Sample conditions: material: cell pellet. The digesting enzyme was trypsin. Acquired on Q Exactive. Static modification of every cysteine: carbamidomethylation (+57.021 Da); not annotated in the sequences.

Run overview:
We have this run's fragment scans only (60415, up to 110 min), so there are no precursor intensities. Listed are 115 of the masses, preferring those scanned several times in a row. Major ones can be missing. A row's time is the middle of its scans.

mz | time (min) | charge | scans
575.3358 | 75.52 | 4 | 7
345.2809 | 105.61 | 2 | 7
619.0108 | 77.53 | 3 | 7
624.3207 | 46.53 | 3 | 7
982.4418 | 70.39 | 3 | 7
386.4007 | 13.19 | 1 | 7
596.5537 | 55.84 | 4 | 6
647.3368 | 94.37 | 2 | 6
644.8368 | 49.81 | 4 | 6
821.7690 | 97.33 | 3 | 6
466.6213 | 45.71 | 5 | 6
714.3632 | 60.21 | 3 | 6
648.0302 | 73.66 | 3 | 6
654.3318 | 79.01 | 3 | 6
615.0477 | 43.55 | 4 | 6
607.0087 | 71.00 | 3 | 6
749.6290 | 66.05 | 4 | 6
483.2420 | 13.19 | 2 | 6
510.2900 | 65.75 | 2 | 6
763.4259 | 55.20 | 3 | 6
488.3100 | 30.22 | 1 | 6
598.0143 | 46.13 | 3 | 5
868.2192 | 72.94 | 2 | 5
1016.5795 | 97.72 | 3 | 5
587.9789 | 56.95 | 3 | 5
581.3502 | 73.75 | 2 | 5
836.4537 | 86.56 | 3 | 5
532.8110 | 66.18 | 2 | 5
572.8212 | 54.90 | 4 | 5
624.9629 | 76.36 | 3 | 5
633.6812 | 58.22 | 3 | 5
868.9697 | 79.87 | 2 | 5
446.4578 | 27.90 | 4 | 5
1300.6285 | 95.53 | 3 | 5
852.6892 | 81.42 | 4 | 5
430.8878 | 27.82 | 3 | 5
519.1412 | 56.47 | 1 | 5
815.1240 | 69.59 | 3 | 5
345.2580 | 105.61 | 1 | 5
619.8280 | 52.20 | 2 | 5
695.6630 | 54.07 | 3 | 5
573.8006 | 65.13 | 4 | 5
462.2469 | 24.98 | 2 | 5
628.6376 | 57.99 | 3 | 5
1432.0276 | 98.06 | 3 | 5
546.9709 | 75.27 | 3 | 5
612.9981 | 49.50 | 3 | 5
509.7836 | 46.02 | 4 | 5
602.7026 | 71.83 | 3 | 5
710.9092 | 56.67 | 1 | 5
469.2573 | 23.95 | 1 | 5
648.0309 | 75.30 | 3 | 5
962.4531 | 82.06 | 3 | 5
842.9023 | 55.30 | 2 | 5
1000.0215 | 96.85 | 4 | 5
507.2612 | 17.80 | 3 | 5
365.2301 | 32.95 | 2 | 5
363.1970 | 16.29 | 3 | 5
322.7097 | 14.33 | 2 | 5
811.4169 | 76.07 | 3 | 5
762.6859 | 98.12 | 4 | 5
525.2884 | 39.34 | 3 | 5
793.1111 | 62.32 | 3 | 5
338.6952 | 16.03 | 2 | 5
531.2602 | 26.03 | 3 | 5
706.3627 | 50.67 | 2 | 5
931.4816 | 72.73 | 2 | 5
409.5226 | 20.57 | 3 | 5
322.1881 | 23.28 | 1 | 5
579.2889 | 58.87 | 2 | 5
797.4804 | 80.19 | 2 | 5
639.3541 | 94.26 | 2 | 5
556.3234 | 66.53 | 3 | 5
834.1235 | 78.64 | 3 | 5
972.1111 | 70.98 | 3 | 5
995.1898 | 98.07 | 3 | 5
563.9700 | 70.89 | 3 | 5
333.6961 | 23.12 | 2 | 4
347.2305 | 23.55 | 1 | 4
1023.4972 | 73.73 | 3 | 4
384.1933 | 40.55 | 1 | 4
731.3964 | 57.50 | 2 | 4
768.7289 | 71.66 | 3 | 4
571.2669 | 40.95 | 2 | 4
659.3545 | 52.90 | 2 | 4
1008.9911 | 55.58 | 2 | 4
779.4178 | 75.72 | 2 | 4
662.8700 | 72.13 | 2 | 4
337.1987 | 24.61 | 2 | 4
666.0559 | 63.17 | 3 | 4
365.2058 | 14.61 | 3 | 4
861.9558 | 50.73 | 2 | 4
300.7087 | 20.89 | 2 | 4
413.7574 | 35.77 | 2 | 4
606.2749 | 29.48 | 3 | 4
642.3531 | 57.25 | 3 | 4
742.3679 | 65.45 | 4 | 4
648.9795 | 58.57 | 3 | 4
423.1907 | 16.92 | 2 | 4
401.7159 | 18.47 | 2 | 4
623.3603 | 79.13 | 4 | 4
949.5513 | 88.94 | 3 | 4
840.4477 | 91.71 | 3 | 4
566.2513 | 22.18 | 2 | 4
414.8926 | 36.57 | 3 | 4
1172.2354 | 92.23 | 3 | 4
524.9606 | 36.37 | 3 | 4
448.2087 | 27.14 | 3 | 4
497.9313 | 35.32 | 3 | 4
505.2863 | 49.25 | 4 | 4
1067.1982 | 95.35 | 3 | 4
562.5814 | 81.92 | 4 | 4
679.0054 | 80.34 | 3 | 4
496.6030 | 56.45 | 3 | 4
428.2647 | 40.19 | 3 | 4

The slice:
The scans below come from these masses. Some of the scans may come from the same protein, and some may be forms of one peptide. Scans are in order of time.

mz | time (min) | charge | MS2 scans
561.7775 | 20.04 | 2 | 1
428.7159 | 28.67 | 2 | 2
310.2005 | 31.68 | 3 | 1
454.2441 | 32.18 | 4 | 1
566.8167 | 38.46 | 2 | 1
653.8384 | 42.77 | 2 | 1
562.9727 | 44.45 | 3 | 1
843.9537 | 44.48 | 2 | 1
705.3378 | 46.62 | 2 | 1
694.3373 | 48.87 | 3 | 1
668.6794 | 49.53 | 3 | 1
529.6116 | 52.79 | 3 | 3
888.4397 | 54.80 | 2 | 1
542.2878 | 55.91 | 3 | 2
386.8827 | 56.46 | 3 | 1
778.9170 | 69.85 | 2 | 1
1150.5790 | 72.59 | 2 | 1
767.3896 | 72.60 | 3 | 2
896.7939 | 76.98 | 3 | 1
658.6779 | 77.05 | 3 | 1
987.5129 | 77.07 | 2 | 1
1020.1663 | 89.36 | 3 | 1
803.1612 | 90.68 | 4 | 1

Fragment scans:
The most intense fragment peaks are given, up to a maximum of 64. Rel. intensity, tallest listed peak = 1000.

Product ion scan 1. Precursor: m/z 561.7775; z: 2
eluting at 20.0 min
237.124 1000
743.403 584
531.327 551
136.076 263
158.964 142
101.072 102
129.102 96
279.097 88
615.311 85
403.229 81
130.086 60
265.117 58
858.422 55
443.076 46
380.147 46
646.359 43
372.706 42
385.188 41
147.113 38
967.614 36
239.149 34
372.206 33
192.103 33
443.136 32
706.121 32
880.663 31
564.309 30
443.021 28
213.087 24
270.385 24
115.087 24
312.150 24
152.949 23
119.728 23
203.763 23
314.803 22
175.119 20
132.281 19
What each peak is: 147.11 -> y1; 531.33 -> y4; 646.36 -> y5; 743.40 -> y6; 372.21 -> y6 2+; 858.42 -> y7; 265.12 -> b2; 380.15 -> b3; 129.10 -> y1-H2O; 130.09 -> y1-NH3; 237.12 -> a2; 213.09 -> int DP; 279.10 -> int YD; 136.08 -> immonium Y
Peptide candidates:
1) TYDPDVREK (0.99)

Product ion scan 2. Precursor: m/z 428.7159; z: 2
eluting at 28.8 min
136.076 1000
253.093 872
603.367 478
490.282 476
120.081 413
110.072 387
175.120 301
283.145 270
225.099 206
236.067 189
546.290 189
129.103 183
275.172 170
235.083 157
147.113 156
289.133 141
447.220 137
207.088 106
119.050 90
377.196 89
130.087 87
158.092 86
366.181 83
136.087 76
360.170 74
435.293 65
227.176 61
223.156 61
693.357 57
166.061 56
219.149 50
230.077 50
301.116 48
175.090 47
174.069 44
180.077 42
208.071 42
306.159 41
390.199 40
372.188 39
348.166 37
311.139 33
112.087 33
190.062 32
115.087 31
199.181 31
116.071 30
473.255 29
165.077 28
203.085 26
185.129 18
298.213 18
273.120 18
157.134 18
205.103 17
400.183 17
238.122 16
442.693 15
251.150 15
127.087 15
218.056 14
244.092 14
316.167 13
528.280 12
What each peak is: 147.11 -> y1; 275.17 -> y3; 390.20 -> y4; 447.22 -> y5; 546.29 -> y6; 693.36 -> y7; 311.14 -> b2; 129.10 -> y1-H2O; 130.09 -> y1-NH3; 372.19 -> y4-H2O; 528.28 -> y6-H2O; 283.15 -> a2; 230.08 -> int GDG; 244.09 -> int DGA; 301.12 -> int GDGA; 120.08 -> immonium F; 136.08 -> immonium Y
Peptide candidates:
1) YFVGDGAK (0.99)
Likely co-fragmented peptide: DHILAMR (2+, m/z 428.23): 175.12 -> y1; 253.09 -> b2; 306.16 -> y2; 366.18 -> b3; 377.20 -> y3; 490.28 -> y4; 603.37 -> y5

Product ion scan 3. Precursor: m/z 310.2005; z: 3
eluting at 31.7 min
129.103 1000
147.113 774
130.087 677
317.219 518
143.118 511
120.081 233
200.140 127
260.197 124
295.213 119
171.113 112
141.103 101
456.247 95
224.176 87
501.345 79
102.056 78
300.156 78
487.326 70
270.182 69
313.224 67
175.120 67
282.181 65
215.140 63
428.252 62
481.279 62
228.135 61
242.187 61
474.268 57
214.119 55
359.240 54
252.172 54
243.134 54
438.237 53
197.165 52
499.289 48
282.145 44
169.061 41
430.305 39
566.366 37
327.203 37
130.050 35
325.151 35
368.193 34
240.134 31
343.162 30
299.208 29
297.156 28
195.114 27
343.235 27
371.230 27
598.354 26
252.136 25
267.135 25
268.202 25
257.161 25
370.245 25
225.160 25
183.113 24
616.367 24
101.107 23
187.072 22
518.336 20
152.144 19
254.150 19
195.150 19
What each peak is: 147.11 -> y1; 260.20 -> y2; 317.22 -> y3; 430.31 -> y4; 487.33 -> y5; 616.37 -> y6; 200.14 -> b2; 313.22 -> b3; 499.29 -> b5; 129.10 -> y1-H2O; 130.09 -> y1-NH3; 242.19 -> y2-H2O; 299.21 -> y3-H2O; 598.35 -> y6-H2O; 183.11 -> b2-NH3; 295.21 -> b3-H2O; 481.28 -> b5-H2O; 143.12 -> int GL-CO; 169.06 -> int EG-H2O; 171.11 -> int GL; 187.07 -> int EG; 215.14 -> int LE-CO; 228.14 -> int GLG; 243.13 -> int LE; 282.15 -> int LEG-H2O; 300.16 -> int LEG; 371.23 -> int KLE; 428.25 -> int KLEG; 101.11 -> immonium K; 102.06 -> immonium E
Peptide candidates:
1) AKLEGLGLK (0.99)

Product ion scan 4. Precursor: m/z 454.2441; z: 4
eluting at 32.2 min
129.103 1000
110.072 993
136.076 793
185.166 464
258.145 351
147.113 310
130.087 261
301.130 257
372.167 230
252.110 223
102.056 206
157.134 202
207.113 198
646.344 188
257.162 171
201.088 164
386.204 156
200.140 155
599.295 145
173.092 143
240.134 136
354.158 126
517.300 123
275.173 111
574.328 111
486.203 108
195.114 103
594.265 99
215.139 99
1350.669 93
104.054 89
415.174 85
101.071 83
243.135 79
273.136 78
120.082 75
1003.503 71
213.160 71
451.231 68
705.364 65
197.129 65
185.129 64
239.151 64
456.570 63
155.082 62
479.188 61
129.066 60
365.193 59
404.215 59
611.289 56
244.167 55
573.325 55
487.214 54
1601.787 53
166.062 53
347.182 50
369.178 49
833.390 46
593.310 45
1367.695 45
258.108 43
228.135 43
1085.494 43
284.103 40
What each peak is: 147.11 -> y1; 275.17 -> y2; 404.22 -> y3; 517.30 -> y4; 646.34 -> y5; 1003.50 -> y8; 1367.70 -> y11; 456.57 -> y11 3+; 1601.79 -> y13; 213.16 -> b2; 129.10 -> y1-H2O; 130.09 -> y1-NH3; 257.16 -> y2-H2O; 258.15 -> y2-NH3; 386.20 -> y3-H2O; 1350.67 -> y11-NH3; 185.17 -> a2; 157.13 -> int LA-CO; 185.13 -> int LA; 200.14 -> int NI-CO; 215.14 -> int EL-CO; 228.14 -> int NI; 243.14 -> int EL; 252.11 -> int HN; 258.11 -> int EQ; 273.14 -> int YH-CO; 301.13 -> int YH; 365.19 -> int HNI; 372.17 -> int AYH; 415.17 -> int YHN; 487.21 -> int NDKE; 101.07 -> immonium Q; 102.06 -> immonium E; 110.07 -> immonium H; 136.08 -> immonium Y
Peptide candidates:
1) VLAYHNINDKELEQK (0.99)

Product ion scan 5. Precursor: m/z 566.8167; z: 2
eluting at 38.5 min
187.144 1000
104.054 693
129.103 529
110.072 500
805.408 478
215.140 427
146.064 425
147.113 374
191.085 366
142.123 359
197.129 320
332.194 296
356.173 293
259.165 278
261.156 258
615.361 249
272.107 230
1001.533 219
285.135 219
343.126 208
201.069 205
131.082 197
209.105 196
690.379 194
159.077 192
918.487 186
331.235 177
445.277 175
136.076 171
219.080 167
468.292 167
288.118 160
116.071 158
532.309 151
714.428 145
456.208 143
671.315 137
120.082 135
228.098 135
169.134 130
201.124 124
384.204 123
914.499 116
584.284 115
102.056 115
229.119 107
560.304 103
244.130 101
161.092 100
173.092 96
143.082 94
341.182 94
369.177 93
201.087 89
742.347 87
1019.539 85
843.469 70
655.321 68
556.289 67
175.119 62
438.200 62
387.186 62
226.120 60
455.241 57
What each peak is: 147.11 -> y1; 261.16 -> y2; 332.19 -> y3; 445.28 -> y4; 532.31 -> y5; 690.38 -> y7; 805.41 -> y8; 918.49 -> y9; 1019.54 -> y10; 215.14 -> b2; 129.10 -> y1-H2O; 244.13 -> y2-NH3; 1001.53 -> y10-H2O; 197.13 -> b2-H2O; 187.14 -> a2; 387.19 -> int IDSA
Peptide candidates:
1) ITIDSASLANK (0.99)
Likely co-fragmented peptide: MSAEVFHALK (2+, m/z 566.80): 219.08 -> b2; 331.24 -> y3; 468.29 -> y4; 615.36 -> y5; 714.43 -> y6; 843.47 -> y7

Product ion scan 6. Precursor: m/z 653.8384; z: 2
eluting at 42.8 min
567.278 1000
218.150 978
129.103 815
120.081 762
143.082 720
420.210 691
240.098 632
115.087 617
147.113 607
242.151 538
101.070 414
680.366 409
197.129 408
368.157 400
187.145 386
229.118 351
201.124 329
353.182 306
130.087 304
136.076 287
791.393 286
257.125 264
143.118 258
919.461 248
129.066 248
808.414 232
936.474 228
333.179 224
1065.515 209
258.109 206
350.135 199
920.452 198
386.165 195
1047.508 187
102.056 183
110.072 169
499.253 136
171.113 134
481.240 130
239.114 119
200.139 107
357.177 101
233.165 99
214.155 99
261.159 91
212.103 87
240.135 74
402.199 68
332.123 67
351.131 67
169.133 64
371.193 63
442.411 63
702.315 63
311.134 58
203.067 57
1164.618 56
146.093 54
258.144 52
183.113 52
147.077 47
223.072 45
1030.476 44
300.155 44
What each peak is: 147.11 -> y1; 218.15 -> y2; 333.18 -> y3; 420.21 -> y4; 567.28 -> y5; 680.37 -> y6; 808.41 -> y7; 936.47 -> y8; 1065.52 -> y9; 143.08 -> b2; 242.15 -> b3; 371.19 -> b4; 499.25 -> b5; 129.10 -> y1-H2O; 130.09 -> y1-NH3; 200.14 -> y2-H2O; 201.12 -> y2-NH3; 402.20 -> y4-H2O; 791.39 -> y7-NH3; 919.46 -> y8-NH3; 1047.51 -> y9-H2O; 353.18 -> b4-H2O; 481.24 -> b5-H2O; 115.09 -> a2; 214.16 -> a3; 143.12 -> int AV-CO; 171.11 -> int AV; 203.07 -> int SD; 229.12 -> int VE; 233.17 -> int LF-CO; 240.10 -> int EQ-H2O; 257.13 -> int QQ; 258.11 -> int EQ; 261.16 -> int LF; 300.16 -> int AVE; 332.12 -> int FSD-H2O; 350.14 -> int FSD; 357.18 -> int VEQ; 368.16 -> int EQQ-H2O; 386.17 -> int EQQ; 101.07 -> immonium Q; 102.06 -> immonium E; 120.08 -> immonium F
Peptide candidates:
1) AAVEQQLFSDAK (0.99)

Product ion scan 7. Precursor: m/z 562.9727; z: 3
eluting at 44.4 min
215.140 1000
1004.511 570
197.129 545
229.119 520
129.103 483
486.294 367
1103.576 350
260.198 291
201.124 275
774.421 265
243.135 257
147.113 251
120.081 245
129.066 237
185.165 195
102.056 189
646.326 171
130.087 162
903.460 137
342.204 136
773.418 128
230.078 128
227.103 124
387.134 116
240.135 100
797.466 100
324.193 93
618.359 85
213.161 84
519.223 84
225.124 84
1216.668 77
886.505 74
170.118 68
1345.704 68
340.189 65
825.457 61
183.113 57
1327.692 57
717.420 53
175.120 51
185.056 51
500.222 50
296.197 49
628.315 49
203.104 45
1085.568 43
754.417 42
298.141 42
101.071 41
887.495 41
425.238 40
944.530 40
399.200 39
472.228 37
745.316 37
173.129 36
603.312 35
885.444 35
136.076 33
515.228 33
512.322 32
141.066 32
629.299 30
What each peak is: 147.11 -> y1; 260.20 -> y2; 486.29 -> y4; 646.33 -> y5; 774.42 -> y6; 903.46 -> y7; 1004.51 -> y8; 1103.58 -> y9; 1216.67 -> y10; 1345.70 -> y11; 243.14 -> b2; 342.20 -> b3; 129.10 -> y1-H2O; 130.09 -> y1-NH3; 628.32 -> y5-H2O; 629.30 -> y5-NH3; 1085.57 -> y9-H2O; 1327.69 -> y11-H2O; 225.12 -> b2-H2O; 324.19 -> b3-H2O; 102.06 -> a1; 215.14 -> a2; 173.13 -> int VT-CO; 183.11 -> int VT-H2O; 185.17 -> int IV-CO; 201.12 -> int VT; 213.16 -> int IV; 227.10 -> int PE; 229.12 -> int VE; 340.19 -> int PEI; 387.13 -> int CPE; 500.22 -> int CPEI; 515.23 -> int EKCP; 519.22 -> int TEKC
Peptide candidates:
1) EIVEIVTEKCPEIK (0.99)

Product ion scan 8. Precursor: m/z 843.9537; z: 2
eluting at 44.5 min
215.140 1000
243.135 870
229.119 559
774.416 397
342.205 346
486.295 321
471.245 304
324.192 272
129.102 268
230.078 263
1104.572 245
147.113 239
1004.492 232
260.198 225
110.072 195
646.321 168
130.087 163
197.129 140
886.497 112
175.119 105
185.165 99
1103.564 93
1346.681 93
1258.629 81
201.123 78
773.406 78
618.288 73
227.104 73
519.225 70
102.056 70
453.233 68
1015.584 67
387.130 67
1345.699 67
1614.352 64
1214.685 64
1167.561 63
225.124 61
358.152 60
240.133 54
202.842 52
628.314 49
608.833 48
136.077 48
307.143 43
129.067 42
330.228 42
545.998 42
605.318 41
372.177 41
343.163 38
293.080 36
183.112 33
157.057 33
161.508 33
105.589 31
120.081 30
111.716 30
Same neutral mass as scan 7, in a different charge state and at about the same time. Shared peaks include that scan's y1, y2, y4, y5, y6, y8, y9 and y11.
What each peak is: 147.11 -> y1; 260.20 -> y2; 486.30 -> y4; 646.32 -> y5; 774.42 -> y6; 1004.49 -> y8; 1103.56 -> y9; 608.83 -> y10 2+; 1345.70 -> y11; 243.14 -> b2; 342.21 -> b3; 471.25 -> b4; 129.10 -> y1-H2O; 130.09 -> y1-NH3; 628.31 -> y5-H2O; 225.12 -> b2-H2O; 324.19 -> b3-H2O; 453.23 -> b4-H2O; 102.06 -> a1; 215.14 -> a2; 183.11 -> int VT-H2O; 201.12 -> int VT; 227.10 -> int PE; 229.12 -> int VE; 387.13 -> int CPE; 519.23 -> int TEKC
Peptide candidates:
1) EIVEIVTEKCPEIK (0.99)

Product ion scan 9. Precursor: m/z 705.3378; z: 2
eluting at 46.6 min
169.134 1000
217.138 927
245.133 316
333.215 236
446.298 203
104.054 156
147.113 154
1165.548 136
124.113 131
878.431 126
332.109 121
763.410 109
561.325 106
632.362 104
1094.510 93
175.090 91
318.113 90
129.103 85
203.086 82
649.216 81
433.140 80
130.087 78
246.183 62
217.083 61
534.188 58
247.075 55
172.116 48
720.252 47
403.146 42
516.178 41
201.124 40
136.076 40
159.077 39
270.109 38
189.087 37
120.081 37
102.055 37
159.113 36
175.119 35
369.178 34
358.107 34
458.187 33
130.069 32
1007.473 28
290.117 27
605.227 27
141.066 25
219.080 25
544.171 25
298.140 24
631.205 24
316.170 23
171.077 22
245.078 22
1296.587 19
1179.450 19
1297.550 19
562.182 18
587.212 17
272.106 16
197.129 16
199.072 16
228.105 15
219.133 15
What each peak is: 147.11 -> y1; 246.18 -> y2; 333.22 -> y3; 446.30 -> y4; 561.33 -> y5; 632.36 -> y6; 763.41 -> y7; 878.43 -> y8; 1007.47 -> y9; 1094.51 -> y10; 1165.55 -> y11; 1296.59 -> y12; 245.13 -> b2; 316.17 -> b3; 129.10 -> y1-H2O; 130.09 -> y1-NH3; 217.14 -> a2; 141.07 -> int AS-H2O; 159.08 -> int AS; 175.09 -> int MA-CO; 189.09 -> int SE-CO; 199.07 -> int SE-H2O; 201.12 -> int IS; 203.09 -> int MA; 217.08 -> int SE; 219.08 -> int DM-CO; 245.08 -> int ED; 247.08 -> int DM; 272.11 -> int MAS-H2O; 290.12 -> int MAS; 318.11 -> int DMA; 332.11 -> int SED; 403.15 -> int ASED; 433.14 -> int DMAD; 102.06 -> immonium E; 104.05 -> immonium M
Peptide candidates:
1) IMASEDMADISVK (0.99)

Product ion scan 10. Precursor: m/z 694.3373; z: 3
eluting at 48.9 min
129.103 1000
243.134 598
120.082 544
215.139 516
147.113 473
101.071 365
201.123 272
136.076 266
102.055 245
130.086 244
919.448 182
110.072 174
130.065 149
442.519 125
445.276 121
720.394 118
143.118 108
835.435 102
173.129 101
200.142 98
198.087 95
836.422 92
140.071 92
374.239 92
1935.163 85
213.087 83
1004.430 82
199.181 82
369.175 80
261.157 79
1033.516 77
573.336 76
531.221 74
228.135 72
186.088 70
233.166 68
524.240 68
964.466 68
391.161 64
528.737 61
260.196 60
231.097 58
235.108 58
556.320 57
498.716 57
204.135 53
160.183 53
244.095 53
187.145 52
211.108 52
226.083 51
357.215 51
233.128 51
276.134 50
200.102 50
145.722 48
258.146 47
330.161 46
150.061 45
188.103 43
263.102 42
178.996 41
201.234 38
What each peak is: 147.11 -> y1; 260.20 -> y2; 374.24 -> y3; 445.28 -> y4; 573.34 -> y5; 720.39 -> y6; 835.44 -> y7; 964.47 -> y8; 231.10 -> b2; 1004.43 -> b8; 129.10 -> y1-H2O; 130.09 -> y1-NH3; 357.22 -> y3-NH3; 213.09 -> b2-H2O; 102.06 -> a1; 391.16 -> int DFQ; 101.07 -> immonium Q; 120.08 -> immonium F
Peptide candidates:
1) ETIKECQDLEDFQANLK (0.99)

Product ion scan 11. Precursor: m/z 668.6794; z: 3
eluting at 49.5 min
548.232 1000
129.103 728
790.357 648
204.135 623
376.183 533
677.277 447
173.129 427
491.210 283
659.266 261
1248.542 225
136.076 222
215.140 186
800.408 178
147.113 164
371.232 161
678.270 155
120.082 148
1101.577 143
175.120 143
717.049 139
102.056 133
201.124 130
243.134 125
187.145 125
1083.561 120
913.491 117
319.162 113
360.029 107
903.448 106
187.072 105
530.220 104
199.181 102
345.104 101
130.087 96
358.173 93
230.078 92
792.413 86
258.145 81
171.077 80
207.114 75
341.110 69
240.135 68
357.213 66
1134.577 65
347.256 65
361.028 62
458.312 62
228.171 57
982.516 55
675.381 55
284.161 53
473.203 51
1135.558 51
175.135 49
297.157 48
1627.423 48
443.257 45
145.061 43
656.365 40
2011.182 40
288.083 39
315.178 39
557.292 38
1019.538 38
What each peak is: 147.11 -> y1; 204.14 -> y2; 319.16 -> y3; 376.18 -> y4; 491.21 -> y5; 548.23 -> y6; 677.28 -> y7; 790.36 -> y8; 903.45 -> y9; 228.17 -> b2; 357.21 -> b3; 656.37 -> b6; 800.41 -> b8; 913.49 -> b9; 1101.58 -> b11; 129.10 -> y1-H2O; 130.09 -> y1-NH3; 358.17 -> y4-H2O; 473.20 -> y5-H2O; 530.22 -> y6-H2O; 659.27 -> y7-H2O; 982.52 -> b10-H2O; 1083.56 -> b11-H2O; 145.06 -> int SG; 173.13 -> int LS-CO; 187.07 -> int GE; 187.15 -> int TI-CO; 201.12 -> int LS; 215.14 -> int TI; 230.08 -> int GN(+0.98)G; 240.14 -> int KE-H2O; 243.13 -> int EL; 258.15 -> int KE; 288.08 -> int N(+0.98)GD; 345.10 -> int GN(+0.98)GD; 371.23 -> int KEL; 102.06 -> immonium E
Peptide candidates:
1) VKELGESGLSTIIEGN(+0.98)GDGK (0.99)

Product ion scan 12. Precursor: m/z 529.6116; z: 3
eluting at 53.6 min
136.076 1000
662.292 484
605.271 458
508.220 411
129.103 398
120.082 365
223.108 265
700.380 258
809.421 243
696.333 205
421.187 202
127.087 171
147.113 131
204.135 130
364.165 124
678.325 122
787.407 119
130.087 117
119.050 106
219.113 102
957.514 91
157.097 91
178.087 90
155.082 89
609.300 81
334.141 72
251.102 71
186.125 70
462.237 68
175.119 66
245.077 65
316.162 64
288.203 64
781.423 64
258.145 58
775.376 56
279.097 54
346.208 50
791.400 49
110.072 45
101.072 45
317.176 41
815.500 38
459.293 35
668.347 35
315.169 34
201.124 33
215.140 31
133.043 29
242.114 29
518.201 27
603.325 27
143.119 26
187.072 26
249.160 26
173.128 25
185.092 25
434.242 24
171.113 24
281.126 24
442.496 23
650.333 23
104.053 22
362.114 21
What each peak is: -
Peptide candidates: unidentified

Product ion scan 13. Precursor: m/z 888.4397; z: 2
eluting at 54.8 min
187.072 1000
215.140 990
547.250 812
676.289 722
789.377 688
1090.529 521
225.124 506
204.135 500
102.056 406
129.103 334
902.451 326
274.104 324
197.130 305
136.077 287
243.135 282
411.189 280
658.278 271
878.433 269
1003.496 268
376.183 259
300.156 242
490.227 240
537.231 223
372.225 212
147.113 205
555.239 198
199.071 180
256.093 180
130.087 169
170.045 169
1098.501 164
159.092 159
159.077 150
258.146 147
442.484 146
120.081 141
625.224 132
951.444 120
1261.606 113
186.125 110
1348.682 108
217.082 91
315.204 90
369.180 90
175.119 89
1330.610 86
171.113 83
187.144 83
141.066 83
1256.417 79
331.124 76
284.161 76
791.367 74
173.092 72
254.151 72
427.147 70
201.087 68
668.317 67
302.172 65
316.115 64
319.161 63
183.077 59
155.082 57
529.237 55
Compared with scan 11, this peptide measures about 228.15 Da lighter. Shared peaks include scan 11's y1, y2, y3 and y4.
What each peak is: 147.11 -> y1; 204.14 -> y2; 319.16 -> y3; 376.18 -> y4; 490.23 -> y5; 547.25 -> y6; 676.29 -> y7; 789.38 -> y8; 902.45 -> y9; 1003.50 -> y10; 1090.53 -> y11; 243.14 -> b2; 300.16 -> b3; 129.10 -> y1-H2O; 130.09 -> y1-NH3; 186.13 -> y2-H2O; 529.24 -> y6-H2O; 658.28 -> y7-H2O; 225.12 -> b2-H2O; 411.19 -> b4-H2O; 555.24 -> b6-H2O; 668.32 -> b7-H2O; 102.06 -> a1; 215.14 -> a2; 159.08 -> int GE-CO; 171.11 -> int LG; 187.07 -> int GE; 199.07 -> int ES-H2O; 217.08 -> int ES; 256.09 -> int GES-H2O; 258.15 -> int SGL; 274.10 -> int GES; 284.16 -> int LST-H2O; 302.17 -> int LST; 331.12 -> int GESG
Peptide candidates:
1) ELGESGLSTIIEGNGDGK (0.99)

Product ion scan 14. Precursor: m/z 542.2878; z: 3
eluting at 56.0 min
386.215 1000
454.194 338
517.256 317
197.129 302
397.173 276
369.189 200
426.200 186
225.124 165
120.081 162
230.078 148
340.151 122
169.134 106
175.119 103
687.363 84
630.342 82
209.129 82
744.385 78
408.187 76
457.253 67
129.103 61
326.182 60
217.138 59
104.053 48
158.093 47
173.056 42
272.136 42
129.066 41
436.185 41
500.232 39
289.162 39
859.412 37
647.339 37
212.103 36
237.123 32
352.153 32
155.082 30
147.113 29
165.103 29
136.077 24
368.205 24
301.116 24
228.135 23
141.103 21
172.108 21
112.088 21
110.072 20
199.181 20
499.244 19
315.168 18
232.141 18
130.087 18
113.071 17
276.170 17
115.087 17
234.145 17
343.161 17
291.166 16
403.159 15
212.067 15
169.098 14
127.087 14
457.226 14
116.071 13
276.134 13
What each peak is: 147.11 -> y1; 234.15 -> y2; 291.17 -> y3; 129.10 -> y1-H2O; 130.09 -> y1-NH3; 687.36 -> b12-H2O 2+; 217.14 -> a2; 104.05 -> immonium M; 120.08 -> immonium F
Peptide candidates:
1) LMFQPAEEIFKGSK (0.60)
2) another sequence or form (0.40)

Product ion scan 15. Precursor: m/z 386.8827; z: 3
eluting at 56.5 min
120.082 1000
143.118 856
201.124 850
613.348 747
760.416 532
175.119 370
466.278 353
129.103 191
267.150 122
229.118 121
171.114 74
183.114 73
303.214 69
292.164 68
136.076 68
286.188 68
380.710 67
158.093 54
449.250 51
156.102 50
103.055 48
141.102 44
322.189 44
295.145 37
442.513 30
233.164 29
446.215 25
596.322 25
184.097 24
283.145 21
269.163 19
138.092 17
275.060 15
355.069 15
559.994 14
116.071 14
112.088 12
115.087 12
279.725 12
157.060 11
What each peak is: 175.12 -> y1; 303.21 -> y2; 466.28 -> y3; 613.35 -> y4; 760.42 -> y5; 380.71 -> y5 2+; 171.11 -> b2; 158.09 -> y1-NH3; 286.19 -> y2-NH3; 449.25 -> y3-NH3; 596.32 -> y4-NH3; 143.12 -> a2; 201.12 -> int LD-CO; 229.12 -> int LD; 267.15 -> int FF-CO; 292.16 -> int YK; 295.15 -> int FF; 112.09 -> immonium R-NH3; 120.08 -> immonium F; 136.08 -> immonium Y
Peptide candidates:
1) GLDLFFYKR (0.99)

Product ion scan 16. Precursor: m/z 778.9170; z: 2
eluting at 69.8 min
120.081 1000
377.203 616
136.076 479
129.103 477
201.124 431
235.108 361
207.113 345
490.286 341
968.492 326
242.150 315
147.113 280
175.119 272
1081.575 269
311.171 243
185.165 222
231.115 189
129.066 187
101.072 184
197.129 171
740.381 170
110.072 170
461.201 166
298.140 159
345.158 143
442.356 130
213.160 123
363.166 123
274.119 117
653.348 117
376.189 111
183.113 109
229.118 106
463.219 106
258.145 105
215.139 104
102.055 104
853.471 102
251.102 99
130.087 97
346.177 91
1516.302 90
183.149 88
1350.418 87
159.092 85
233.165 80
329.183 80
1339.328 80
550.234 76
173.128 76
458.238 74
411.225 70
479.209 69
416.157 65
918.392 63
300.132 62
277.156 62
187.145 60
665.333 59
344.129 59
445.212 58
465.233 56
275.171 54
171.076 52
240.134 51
What each peak is: 147.11 -> y1; 377.20 -> y3; 490.29 -> y4; 653.35 -> y5; 740.38 -> y6; 853.47 -> y7; 968.49 -> y8; 1081.58 -> y9; 129.07 -> b2; 242.15 -> b3; 329.18 -> b4; 129.10 -> y1-H2O; 130.09 -> y1-NH3; 258.15 -> y2-H2O; 311.17 -> b4-H2O; 458.24 -> b5-H2O; 101.07 -> a2; 173.13 -> int IS-CO; 183.11 -> int IS-H2O; 187.15 -> int IT-CO; 197.13 -> int IT-H2O; 201.12 -> int IS; 207.11 -> int SF-CO; 215.14 -> int IT; 229.12 -> int ID; 235.11 -> int SF; 251.10 -> int SY; 277.16 -> int YI; 376.19 -> int FID; 463.22 -> int SFID; 465.23 -> int SYIT; 102.06 -> immonium E; 120.08 -> immonium F; 136.08 -> immonium Y
Peptide candidates:
1) GAISFIDISYITEK (0.99)

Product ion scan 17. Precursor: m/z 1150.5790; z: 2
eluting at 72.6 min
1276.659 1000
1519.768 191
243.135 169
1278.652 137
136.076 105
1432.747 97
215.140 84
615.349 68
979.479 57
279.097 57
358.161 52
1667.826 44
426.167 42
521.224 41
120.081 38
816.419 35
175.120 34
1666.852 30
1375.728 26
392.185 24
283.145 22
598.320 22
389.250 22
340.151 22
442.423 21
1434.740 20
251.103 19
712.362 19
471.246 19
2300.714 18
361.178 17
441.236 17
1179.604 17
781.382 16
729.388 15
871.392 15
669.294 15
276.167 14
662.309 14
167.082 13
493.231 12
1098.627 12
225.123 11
What each peak is: 175.12 -> y1; 276.17 -> y2; 389.25 -> y3; 615.35 -> y5; 729.39 -> y6; 816.42 -> y7; 979.48 -> y8; 1179.60 -> y10; 1276.66 -> y11; 1375.73 -> y12; 1432.75 -> y13; 1519.77 -> y14; 1666.85 -> y15; 243.14 -> b2; 471.25 -> b4; 781.38 -> b6; 598.32 -> y5-NH3; 712.36 -> y6-NH3; 225.12 -> b2-H2O; 215.14 -> a2; 251.10 -> int YS; 279.10 -> int DY; 340.15 -> int EID-H2O; 358.16 -> int EID; 392.19 -> int IDY; 426.17 -> int DYF; 441.24 -> int PELT; 521.22 -> int EIDY; 120.08 -> immonium F; 136.08 -> immonium Y
Peptide candidates:
1) IEIDYFSGVPSLYSNPELTR (0.95)
2) IEDIYFSGVPSLYSNPELTR (0.05)
Two adjacent residues could be the other way round.

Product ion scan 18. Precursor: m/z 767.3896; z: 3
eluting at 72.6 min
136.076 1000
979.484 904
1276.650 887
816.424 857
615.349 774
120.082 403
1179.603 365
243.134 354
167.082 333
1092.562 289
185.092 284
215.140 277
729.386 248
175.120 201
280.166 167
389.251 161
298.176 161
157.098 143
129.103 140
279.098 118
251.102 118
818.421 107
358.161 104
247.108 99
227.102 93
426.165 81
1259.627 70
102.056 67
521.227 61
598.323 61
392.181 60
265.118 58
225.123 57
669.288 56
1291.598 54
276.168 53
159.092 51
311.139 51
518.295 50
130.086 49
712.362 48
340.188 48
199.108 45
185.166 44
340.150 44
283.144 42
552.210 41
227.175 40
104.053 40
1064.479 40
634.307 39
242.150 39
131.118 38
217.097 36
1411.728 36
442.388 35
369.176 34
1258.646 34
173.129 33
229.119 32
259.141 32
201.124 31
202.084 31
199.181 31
The same neutral mass as scan 17, in a different charge state and at about the same time. Shared peaks include that scan's y2, y3, y5, y6, y7, y8, y10 and y11.
What each peak is: 175.12 -> y1; 276.17 -> y2; 389.25 -> y3; 518.30 -> y4; 615.35 -> y5; 729.39 -> y6; 816.42 -> y7; 979.48 -> y8; 1092.56 -> y9; 1179.60 -> y10; 1276.65 -> y11; 243.13 -> b2; 634.31 -> b5; 259.14 -> y2-NH3; 598.32 -> y5-NH3; 712.36 -> y6-NH3; 1258.65 -> y11-H2O; 1259.63 -> y11-NH3; 225.12 -> b2-H2O; 215.14 -> a2; 129.10 -> int GV-CO; 157.10 -> int GV; 167.08 -> int PS-H2O; 173.13 -> int SL-CO; 185.09 -> int PS; 199.11 -> int PE-CO; 201.12 -> int SL; 202.08 -> int SN; 227.10 -> int PE; 229.12 -> int ID; 251.10 -> int YS; 279.10 -> int DY; 280.17 -> int PSL-H2O; 283.14 -> int YF-CO; 298.18 -> int PSL; 311.14 -> int YF; 340.15 -> int EID-H2O; 340.19 -> int PEL; 358.16 -> int EID; 392.18 -> int IDY; 426.17 -> int DYF; 521.23 -> int EIDY; 102.06 -> immonium E; 120.08 -> immonium F; 136.08 -> immonium Y
Peptide candidates:
1) IEIDYFSGVPSLYSNPELTR (0.98)

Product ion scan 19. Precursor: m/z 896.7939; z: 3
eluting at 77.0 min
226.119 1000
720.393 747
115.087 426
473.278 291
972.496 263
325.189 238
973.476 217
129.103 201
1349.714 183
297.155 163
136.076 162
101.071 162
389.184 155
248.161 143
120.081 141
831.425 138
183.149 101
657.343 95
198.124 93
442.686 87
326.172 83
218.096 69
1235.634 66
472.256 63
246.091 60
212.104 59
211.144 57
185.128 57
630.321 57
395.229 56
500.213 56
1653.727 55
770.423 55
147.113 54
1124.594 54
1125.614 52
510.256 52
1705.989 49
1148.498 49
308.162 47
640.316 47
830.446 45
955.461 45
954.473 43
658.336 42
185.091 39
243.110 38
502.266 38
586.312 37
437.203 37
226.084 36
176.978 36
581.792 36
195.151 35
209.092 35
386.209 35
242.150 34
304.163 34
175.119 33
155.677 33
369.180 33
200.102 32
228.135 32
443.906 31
What each peak is: 147.11 -> y1; 248.16 -> y2; 395.23 -> y3; 510.26 -> y4; 720.39 -> y6; 1124.59 -> y9; 1349.71 -> y11; 212.10 -> b2; 325.19 -> b3; 472.26 -> b4; 657.34 -> b6; 770.42 -> b7; 972.50 -> b9; 129.10 -> y1-H2O; 830.45 -> y7-H2O; 831.43 -> y7-NH3; 1235.63 -> y10-NH3; 308.16 -> b3-NH3; 640.32 -> b6-NH3; 954.47 -> b9-H2O; 955.46 -> b9-NH3; 297.16 -> int PQA; 326.17 -> int PLD; 389.18 -> int PQY; 502.27 -> int PQYL; 101.07 -> immonium Q; 120.08 -> immonium F; 136.08 -> immonium Y
Peptide candidates:
1) NPIFNALSDPQAAPQYLQPLDFTK (0.99)

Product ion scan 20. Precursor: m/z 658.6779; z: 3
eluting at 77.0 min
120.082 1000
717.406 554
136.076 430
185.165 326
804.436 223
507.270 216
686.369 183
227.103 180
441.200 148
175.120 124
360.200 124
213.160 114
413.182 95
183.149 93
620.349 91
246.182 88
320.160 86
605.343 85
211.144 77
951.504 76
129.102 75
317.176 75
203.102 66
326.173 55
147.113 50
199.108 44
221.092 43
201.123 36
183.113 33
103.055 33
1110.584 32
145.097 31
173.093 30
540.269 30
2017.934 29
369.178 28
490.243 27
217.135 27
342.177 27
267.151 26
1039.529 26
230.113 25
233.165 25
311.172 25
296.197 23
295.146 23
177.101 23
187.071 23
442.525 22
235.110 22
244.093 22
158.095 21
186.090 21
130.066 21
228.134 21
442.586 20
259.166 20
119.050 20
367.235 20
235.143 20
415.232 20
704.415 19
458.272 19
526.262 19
What each peak is: 175.12 -> y1; 360.20 -> y3; 507.27 -> y4; 620.35 -> y5; 717.41 -> y6; 804.44 -> y7; 951.50 -> y8; 213.16 -> b2; 158.10 -> y1-NH3; 490.24 -> y4-NH3; 296.20 -> b3-H2O; 367.24 -> b4-H2O; 185.17 -> a2; 145.10 -> int TA-CO; 173.09 -> int TA; 183.11 -> int VT-H2O; 183.15 -> int PL-CO; 186.09 -> int GQ; 187.07 -> int GE; 201.12 -> int VT; 211.14 -> int PL; 235.11 -> int FS; 244.09 -> int GEG; 267.15 -> int FF-CO; 295.15 -> int FF; 320.16 -> int TAF; 415.23 -> int PLFG; 120.08 -> immonium F
Peptide candidates:
1) IVTAFFGEGTFSPLFGQR (0.90)
Likely co-fragmented peptide: LNNLQDYFTYVFVPSR (3+, m/z 659.34): 228.13 -> b2; 342.18 -> b3; 458.27 -> y4; 605.34 -> y5; 704.42 -> y6

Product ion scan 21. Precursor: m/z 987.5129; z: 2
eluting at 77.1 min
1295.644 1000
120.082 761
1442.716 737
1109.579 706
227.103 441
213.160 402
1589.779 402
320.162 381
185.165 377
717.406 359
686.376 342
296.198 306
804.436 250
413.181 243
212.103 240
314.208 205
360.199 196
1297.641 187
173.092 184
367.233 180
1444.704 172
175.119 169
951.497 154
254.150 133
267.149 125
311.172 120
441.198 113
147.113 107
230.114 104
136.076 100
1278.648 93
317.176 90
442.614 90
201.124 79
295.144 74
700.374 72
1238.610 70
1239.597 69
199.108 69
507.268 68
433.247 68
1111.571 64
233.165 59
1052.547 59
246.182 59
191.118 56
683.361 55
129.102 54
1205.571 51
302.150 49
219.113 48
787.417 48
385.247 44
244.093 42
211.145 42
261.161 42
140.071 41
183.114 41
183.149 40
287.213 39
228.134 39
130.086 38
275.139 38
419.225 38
The same neutral mass as scan 20, at another charge and at about the same time. Recurring here: scan 20's b2, y1, y3, y4, y6, y7 and y8.
What each peak is: 175.12 -> y1; 360.20 -> y3; 507.27 -> y4; 717.41 -> y6; 804.44 -> y7; 951.50 -> y8; 1052.55 -> y9; 1109.58 -> y10; 1238.61 -> y11; 1295.64 -> y12; 1442.72 -> y13; 1589.78 -> y14; 213.16 -> b2; 314.21 -> b3; 385.25 -> b4; 700.37 -> y6-NH3; 787.42 -> y7-NH3; 296.20 -> b3-H2O; 367.23 -> b4-H2O; 1239.60 -> b12-H2O; 185.17 -> a2; 173.09 -> int TA; 183.11 -> int VT-H2O; 183.15 -> int PL-CO; 191.12 -> int AF-CO; 201.12 -> int VT; 211.15 -> int PL; 219.11 -> int AF; 233.17 -> int LF-CO; 244.09 -> int GEG; 261.16 -> int LF; 267.15 -> int FF-CO; 295.14 -> int FF; 302.15 -> int TAF-H2O; 320.16 -> int TAF; 120.08 -> immonium F
Peptide candidates:
1) IVTAFFGEGTFSPLFGQR (0.99)

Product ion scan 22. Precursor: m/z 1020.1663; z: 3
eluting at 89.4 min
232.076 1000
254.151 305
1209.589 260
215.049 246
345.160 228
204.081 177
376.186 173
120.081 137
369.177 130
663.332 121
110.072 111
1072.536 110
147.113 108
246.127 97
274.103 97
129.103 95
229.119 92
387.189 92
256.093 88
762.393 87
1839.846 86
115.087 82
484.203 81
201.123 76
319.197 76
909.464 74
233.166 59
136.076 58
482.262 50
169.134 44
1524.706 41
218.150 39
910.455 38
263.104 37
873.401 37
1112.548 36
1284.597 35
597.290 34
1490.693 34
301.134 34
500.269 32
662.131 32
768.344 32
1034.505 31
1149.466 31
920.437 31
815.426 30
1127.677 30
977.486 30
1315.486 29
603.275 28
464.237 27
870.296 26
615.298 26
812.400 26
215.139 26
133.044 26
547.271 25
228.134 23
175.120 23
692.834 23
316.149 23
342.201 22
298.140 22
What each peak is: 147.11 -> y1; 218.15 -> y2; 319.20 -> y3; 663.33 -> y6; 762.39 -> y7; 909.46 -> y8; 1072.54 -> y9; 1209.59 -> y10; 1524.71 -> y13; 1839.85 -> y16; 920.44 -> y16 2+; 1112.55 -> y20 2+; 232.08 -> b2; 345.16 -> b3; 129.10 -> y1-H2O; 201.12 -> y2-NH3; 204.08 -> a2; 215.14 -> int TL; 229.12 -> int DL; 256.09 -> int DGT-H2O; 263.10 -> int FD; 274.10 -> int DGT; 298.14 -> int IDS-H2O; 316.15 -> int IDS; 342.20 -> int LID; 376.19 -> int IFD; 387.19 -> int LDGT; 110.07 -> immonium H; 120.08 -> immonium F; 133.04 -> immonium C(cam); 136.08 -> immonium Y
Peptide candidates:
1) ACIFDLDGTLIDSLDSIHYFVNTETAK (0.99)

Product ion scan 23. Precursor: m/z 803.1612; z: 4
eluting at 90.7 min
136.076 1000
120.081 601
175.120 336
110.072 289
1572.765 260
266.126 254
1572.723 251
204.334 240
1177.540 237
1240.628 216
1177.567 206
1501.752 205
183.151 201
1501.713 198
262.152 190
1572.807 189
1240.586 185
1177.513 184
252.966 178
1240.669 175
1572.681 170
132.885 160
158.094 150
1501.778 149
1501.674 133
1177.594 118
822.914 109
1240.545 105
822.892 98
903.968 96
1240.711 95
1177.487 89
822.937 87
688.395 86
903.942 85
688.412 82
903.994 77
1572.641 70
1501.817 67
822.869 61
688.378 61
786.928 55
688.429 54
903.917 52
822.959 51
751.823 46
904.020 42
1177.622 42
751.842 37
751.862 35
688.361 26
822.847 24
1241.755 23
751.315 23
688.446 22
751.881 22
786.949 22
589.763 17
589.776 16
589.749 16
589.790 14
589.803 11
What each peak is: 175.12 -> y1; 262.15 -> y2; 688.40 -> y6; 1240.63 -> y10; 266.13 -> b3; 1177.54 -> b12; 1501.71 -> b15; 1572.77 -> b16; 158.09 -> y1-NH3; 110.07 -> immonium H; 120.08 -> immonium F; 136.08 -> immonium Y
Peptide candidates:
1) GAHGAYPHTGIDPINAAVNIYQNFAELLSR (0.90)

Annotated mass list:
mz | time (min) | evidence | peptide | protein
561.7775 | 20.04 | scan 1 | TYDPDVREK | Amidohydrolase (A0AAE6ITY8)
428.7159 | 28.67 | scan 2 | YFVGDGAK | phosphoglycolate phosphatase (A0A0B7GTT1)
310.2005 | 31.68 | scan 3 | AKLEGLGLK | Amidohydrolase (A0AAE6ITY8)
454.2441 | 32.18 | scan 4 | VLAYHNINDKELEQK | phosphoglycolate phosphatase (A0A0B7GTT1)
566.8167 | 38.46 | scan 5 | ITIDSASLANK | dxr
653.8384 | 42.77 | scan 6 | AAVEQQLFSDAK | TraB/GumN family protein (A0A0B7GUG8)
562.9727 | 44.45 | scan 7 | EIVEIVTEKCPEIK | Amidohydrolase (A0AAE6ITY8)
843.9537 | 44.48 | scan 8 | EIVEIVTEKCPEIK | Amidohydrolase (A0AAE6ITY8)
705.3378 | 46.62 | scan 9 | IMASEDMADISVK | Amidohydrolase (A0AAE6ITY8)
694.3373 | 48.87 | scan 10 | ETIKECQDLEDFQANLK | TraB/GumN family protein (A0A0B7GUG8)
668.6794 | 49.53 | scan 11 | VKELGESGLSTIIEGN(+0.98)GDGK | Amidohydrolase (A0AAE6ITY8)
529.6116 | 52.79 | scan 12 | unlabelled | -
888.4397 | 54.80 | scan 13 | ELGESGLSTIIEGNGDGK | Amidohydrolase (A0AAE6ITY8)
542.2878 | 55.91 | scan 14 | LMFQPAEEIFKGSK (uncertain) | Amidohydrolase (A0AAE6ITY8), if the peptide is right
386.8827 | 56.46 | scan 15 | GLDLFFYKR | TraB/GumN family protein (A0A0B7GUG8)
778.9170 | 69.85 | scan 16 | GAISFIDISYITEK | dxr
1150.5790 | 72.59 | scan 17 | IEIDYFSGVPSLYSNPELTR | Amidohydrolase (A0AAE6ITY8)
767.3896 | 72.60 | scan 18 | IEIDYFSGVPSLYSNPELTR | Amidohydrolase (A0AAE6ITY8)
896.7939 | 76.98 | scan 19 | NPIFNALSDPQAAPQYLQPLDFTK | dxr
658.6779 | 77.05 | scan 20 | IVTAFFGEGTFSPLFGQR | phosphoglycolate phosphatase (A0A0B7GTT1)
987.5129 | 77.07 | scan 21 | IVTAFFGEGTFSPLFGQR | phosphoglycolate phosphatase (A0A0B7GTT1)
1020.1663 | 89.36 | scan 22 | ACIFDLDGTLIDSLDSIHYFVNTETAK | phosphoglycolate phosphatase (A0A0B7GTT1)
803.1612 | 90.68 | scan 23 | GAHGAYPHTGIDPINAAVNIYQNFAELLSR | Amidohydrolase (A0AAE6ITY8)

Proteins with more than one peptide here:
- Scans 1, 3, 7, 8, 9, 11, 13, 17, 18 and 23: 8 peptides of Amidohydrolase (FUT82_09430, A0AAE6ITY8, Treponema phagedenis). These scans cover residues 39-67, 192-221, 257-265, 285-318 and 325-337 of its 387 residues. Scan 14 may belong here too.
- Scans 2, 4, 20, 21 and 22: 4 peptides of phosphoglycolate phosphatase (FUT82_07355, A0A0B7GTT1, Treponema phagedenis). These scans cover residues 4-30, 43-50, 56-70 and 121-138 of its 216 residues.
- Scans 5, 16 and 19: 3 peptides of 1-deoxy-D-xylulose 5-phosphate reductoisomerase (dxr, A0A0B7GUM0, Treponema phagedenis). These scans cover residues 193-203, 253-276 and 324-337 of its 373 residues.
- Scans 6, 10 and 15: 3 peptides of TraB/GumN family protein (FUT82_10510, A0A0B7GUG8, Treponema phagedenis). These scans cover residues 145-156, 162-170 and 203-219 of its 311 residues.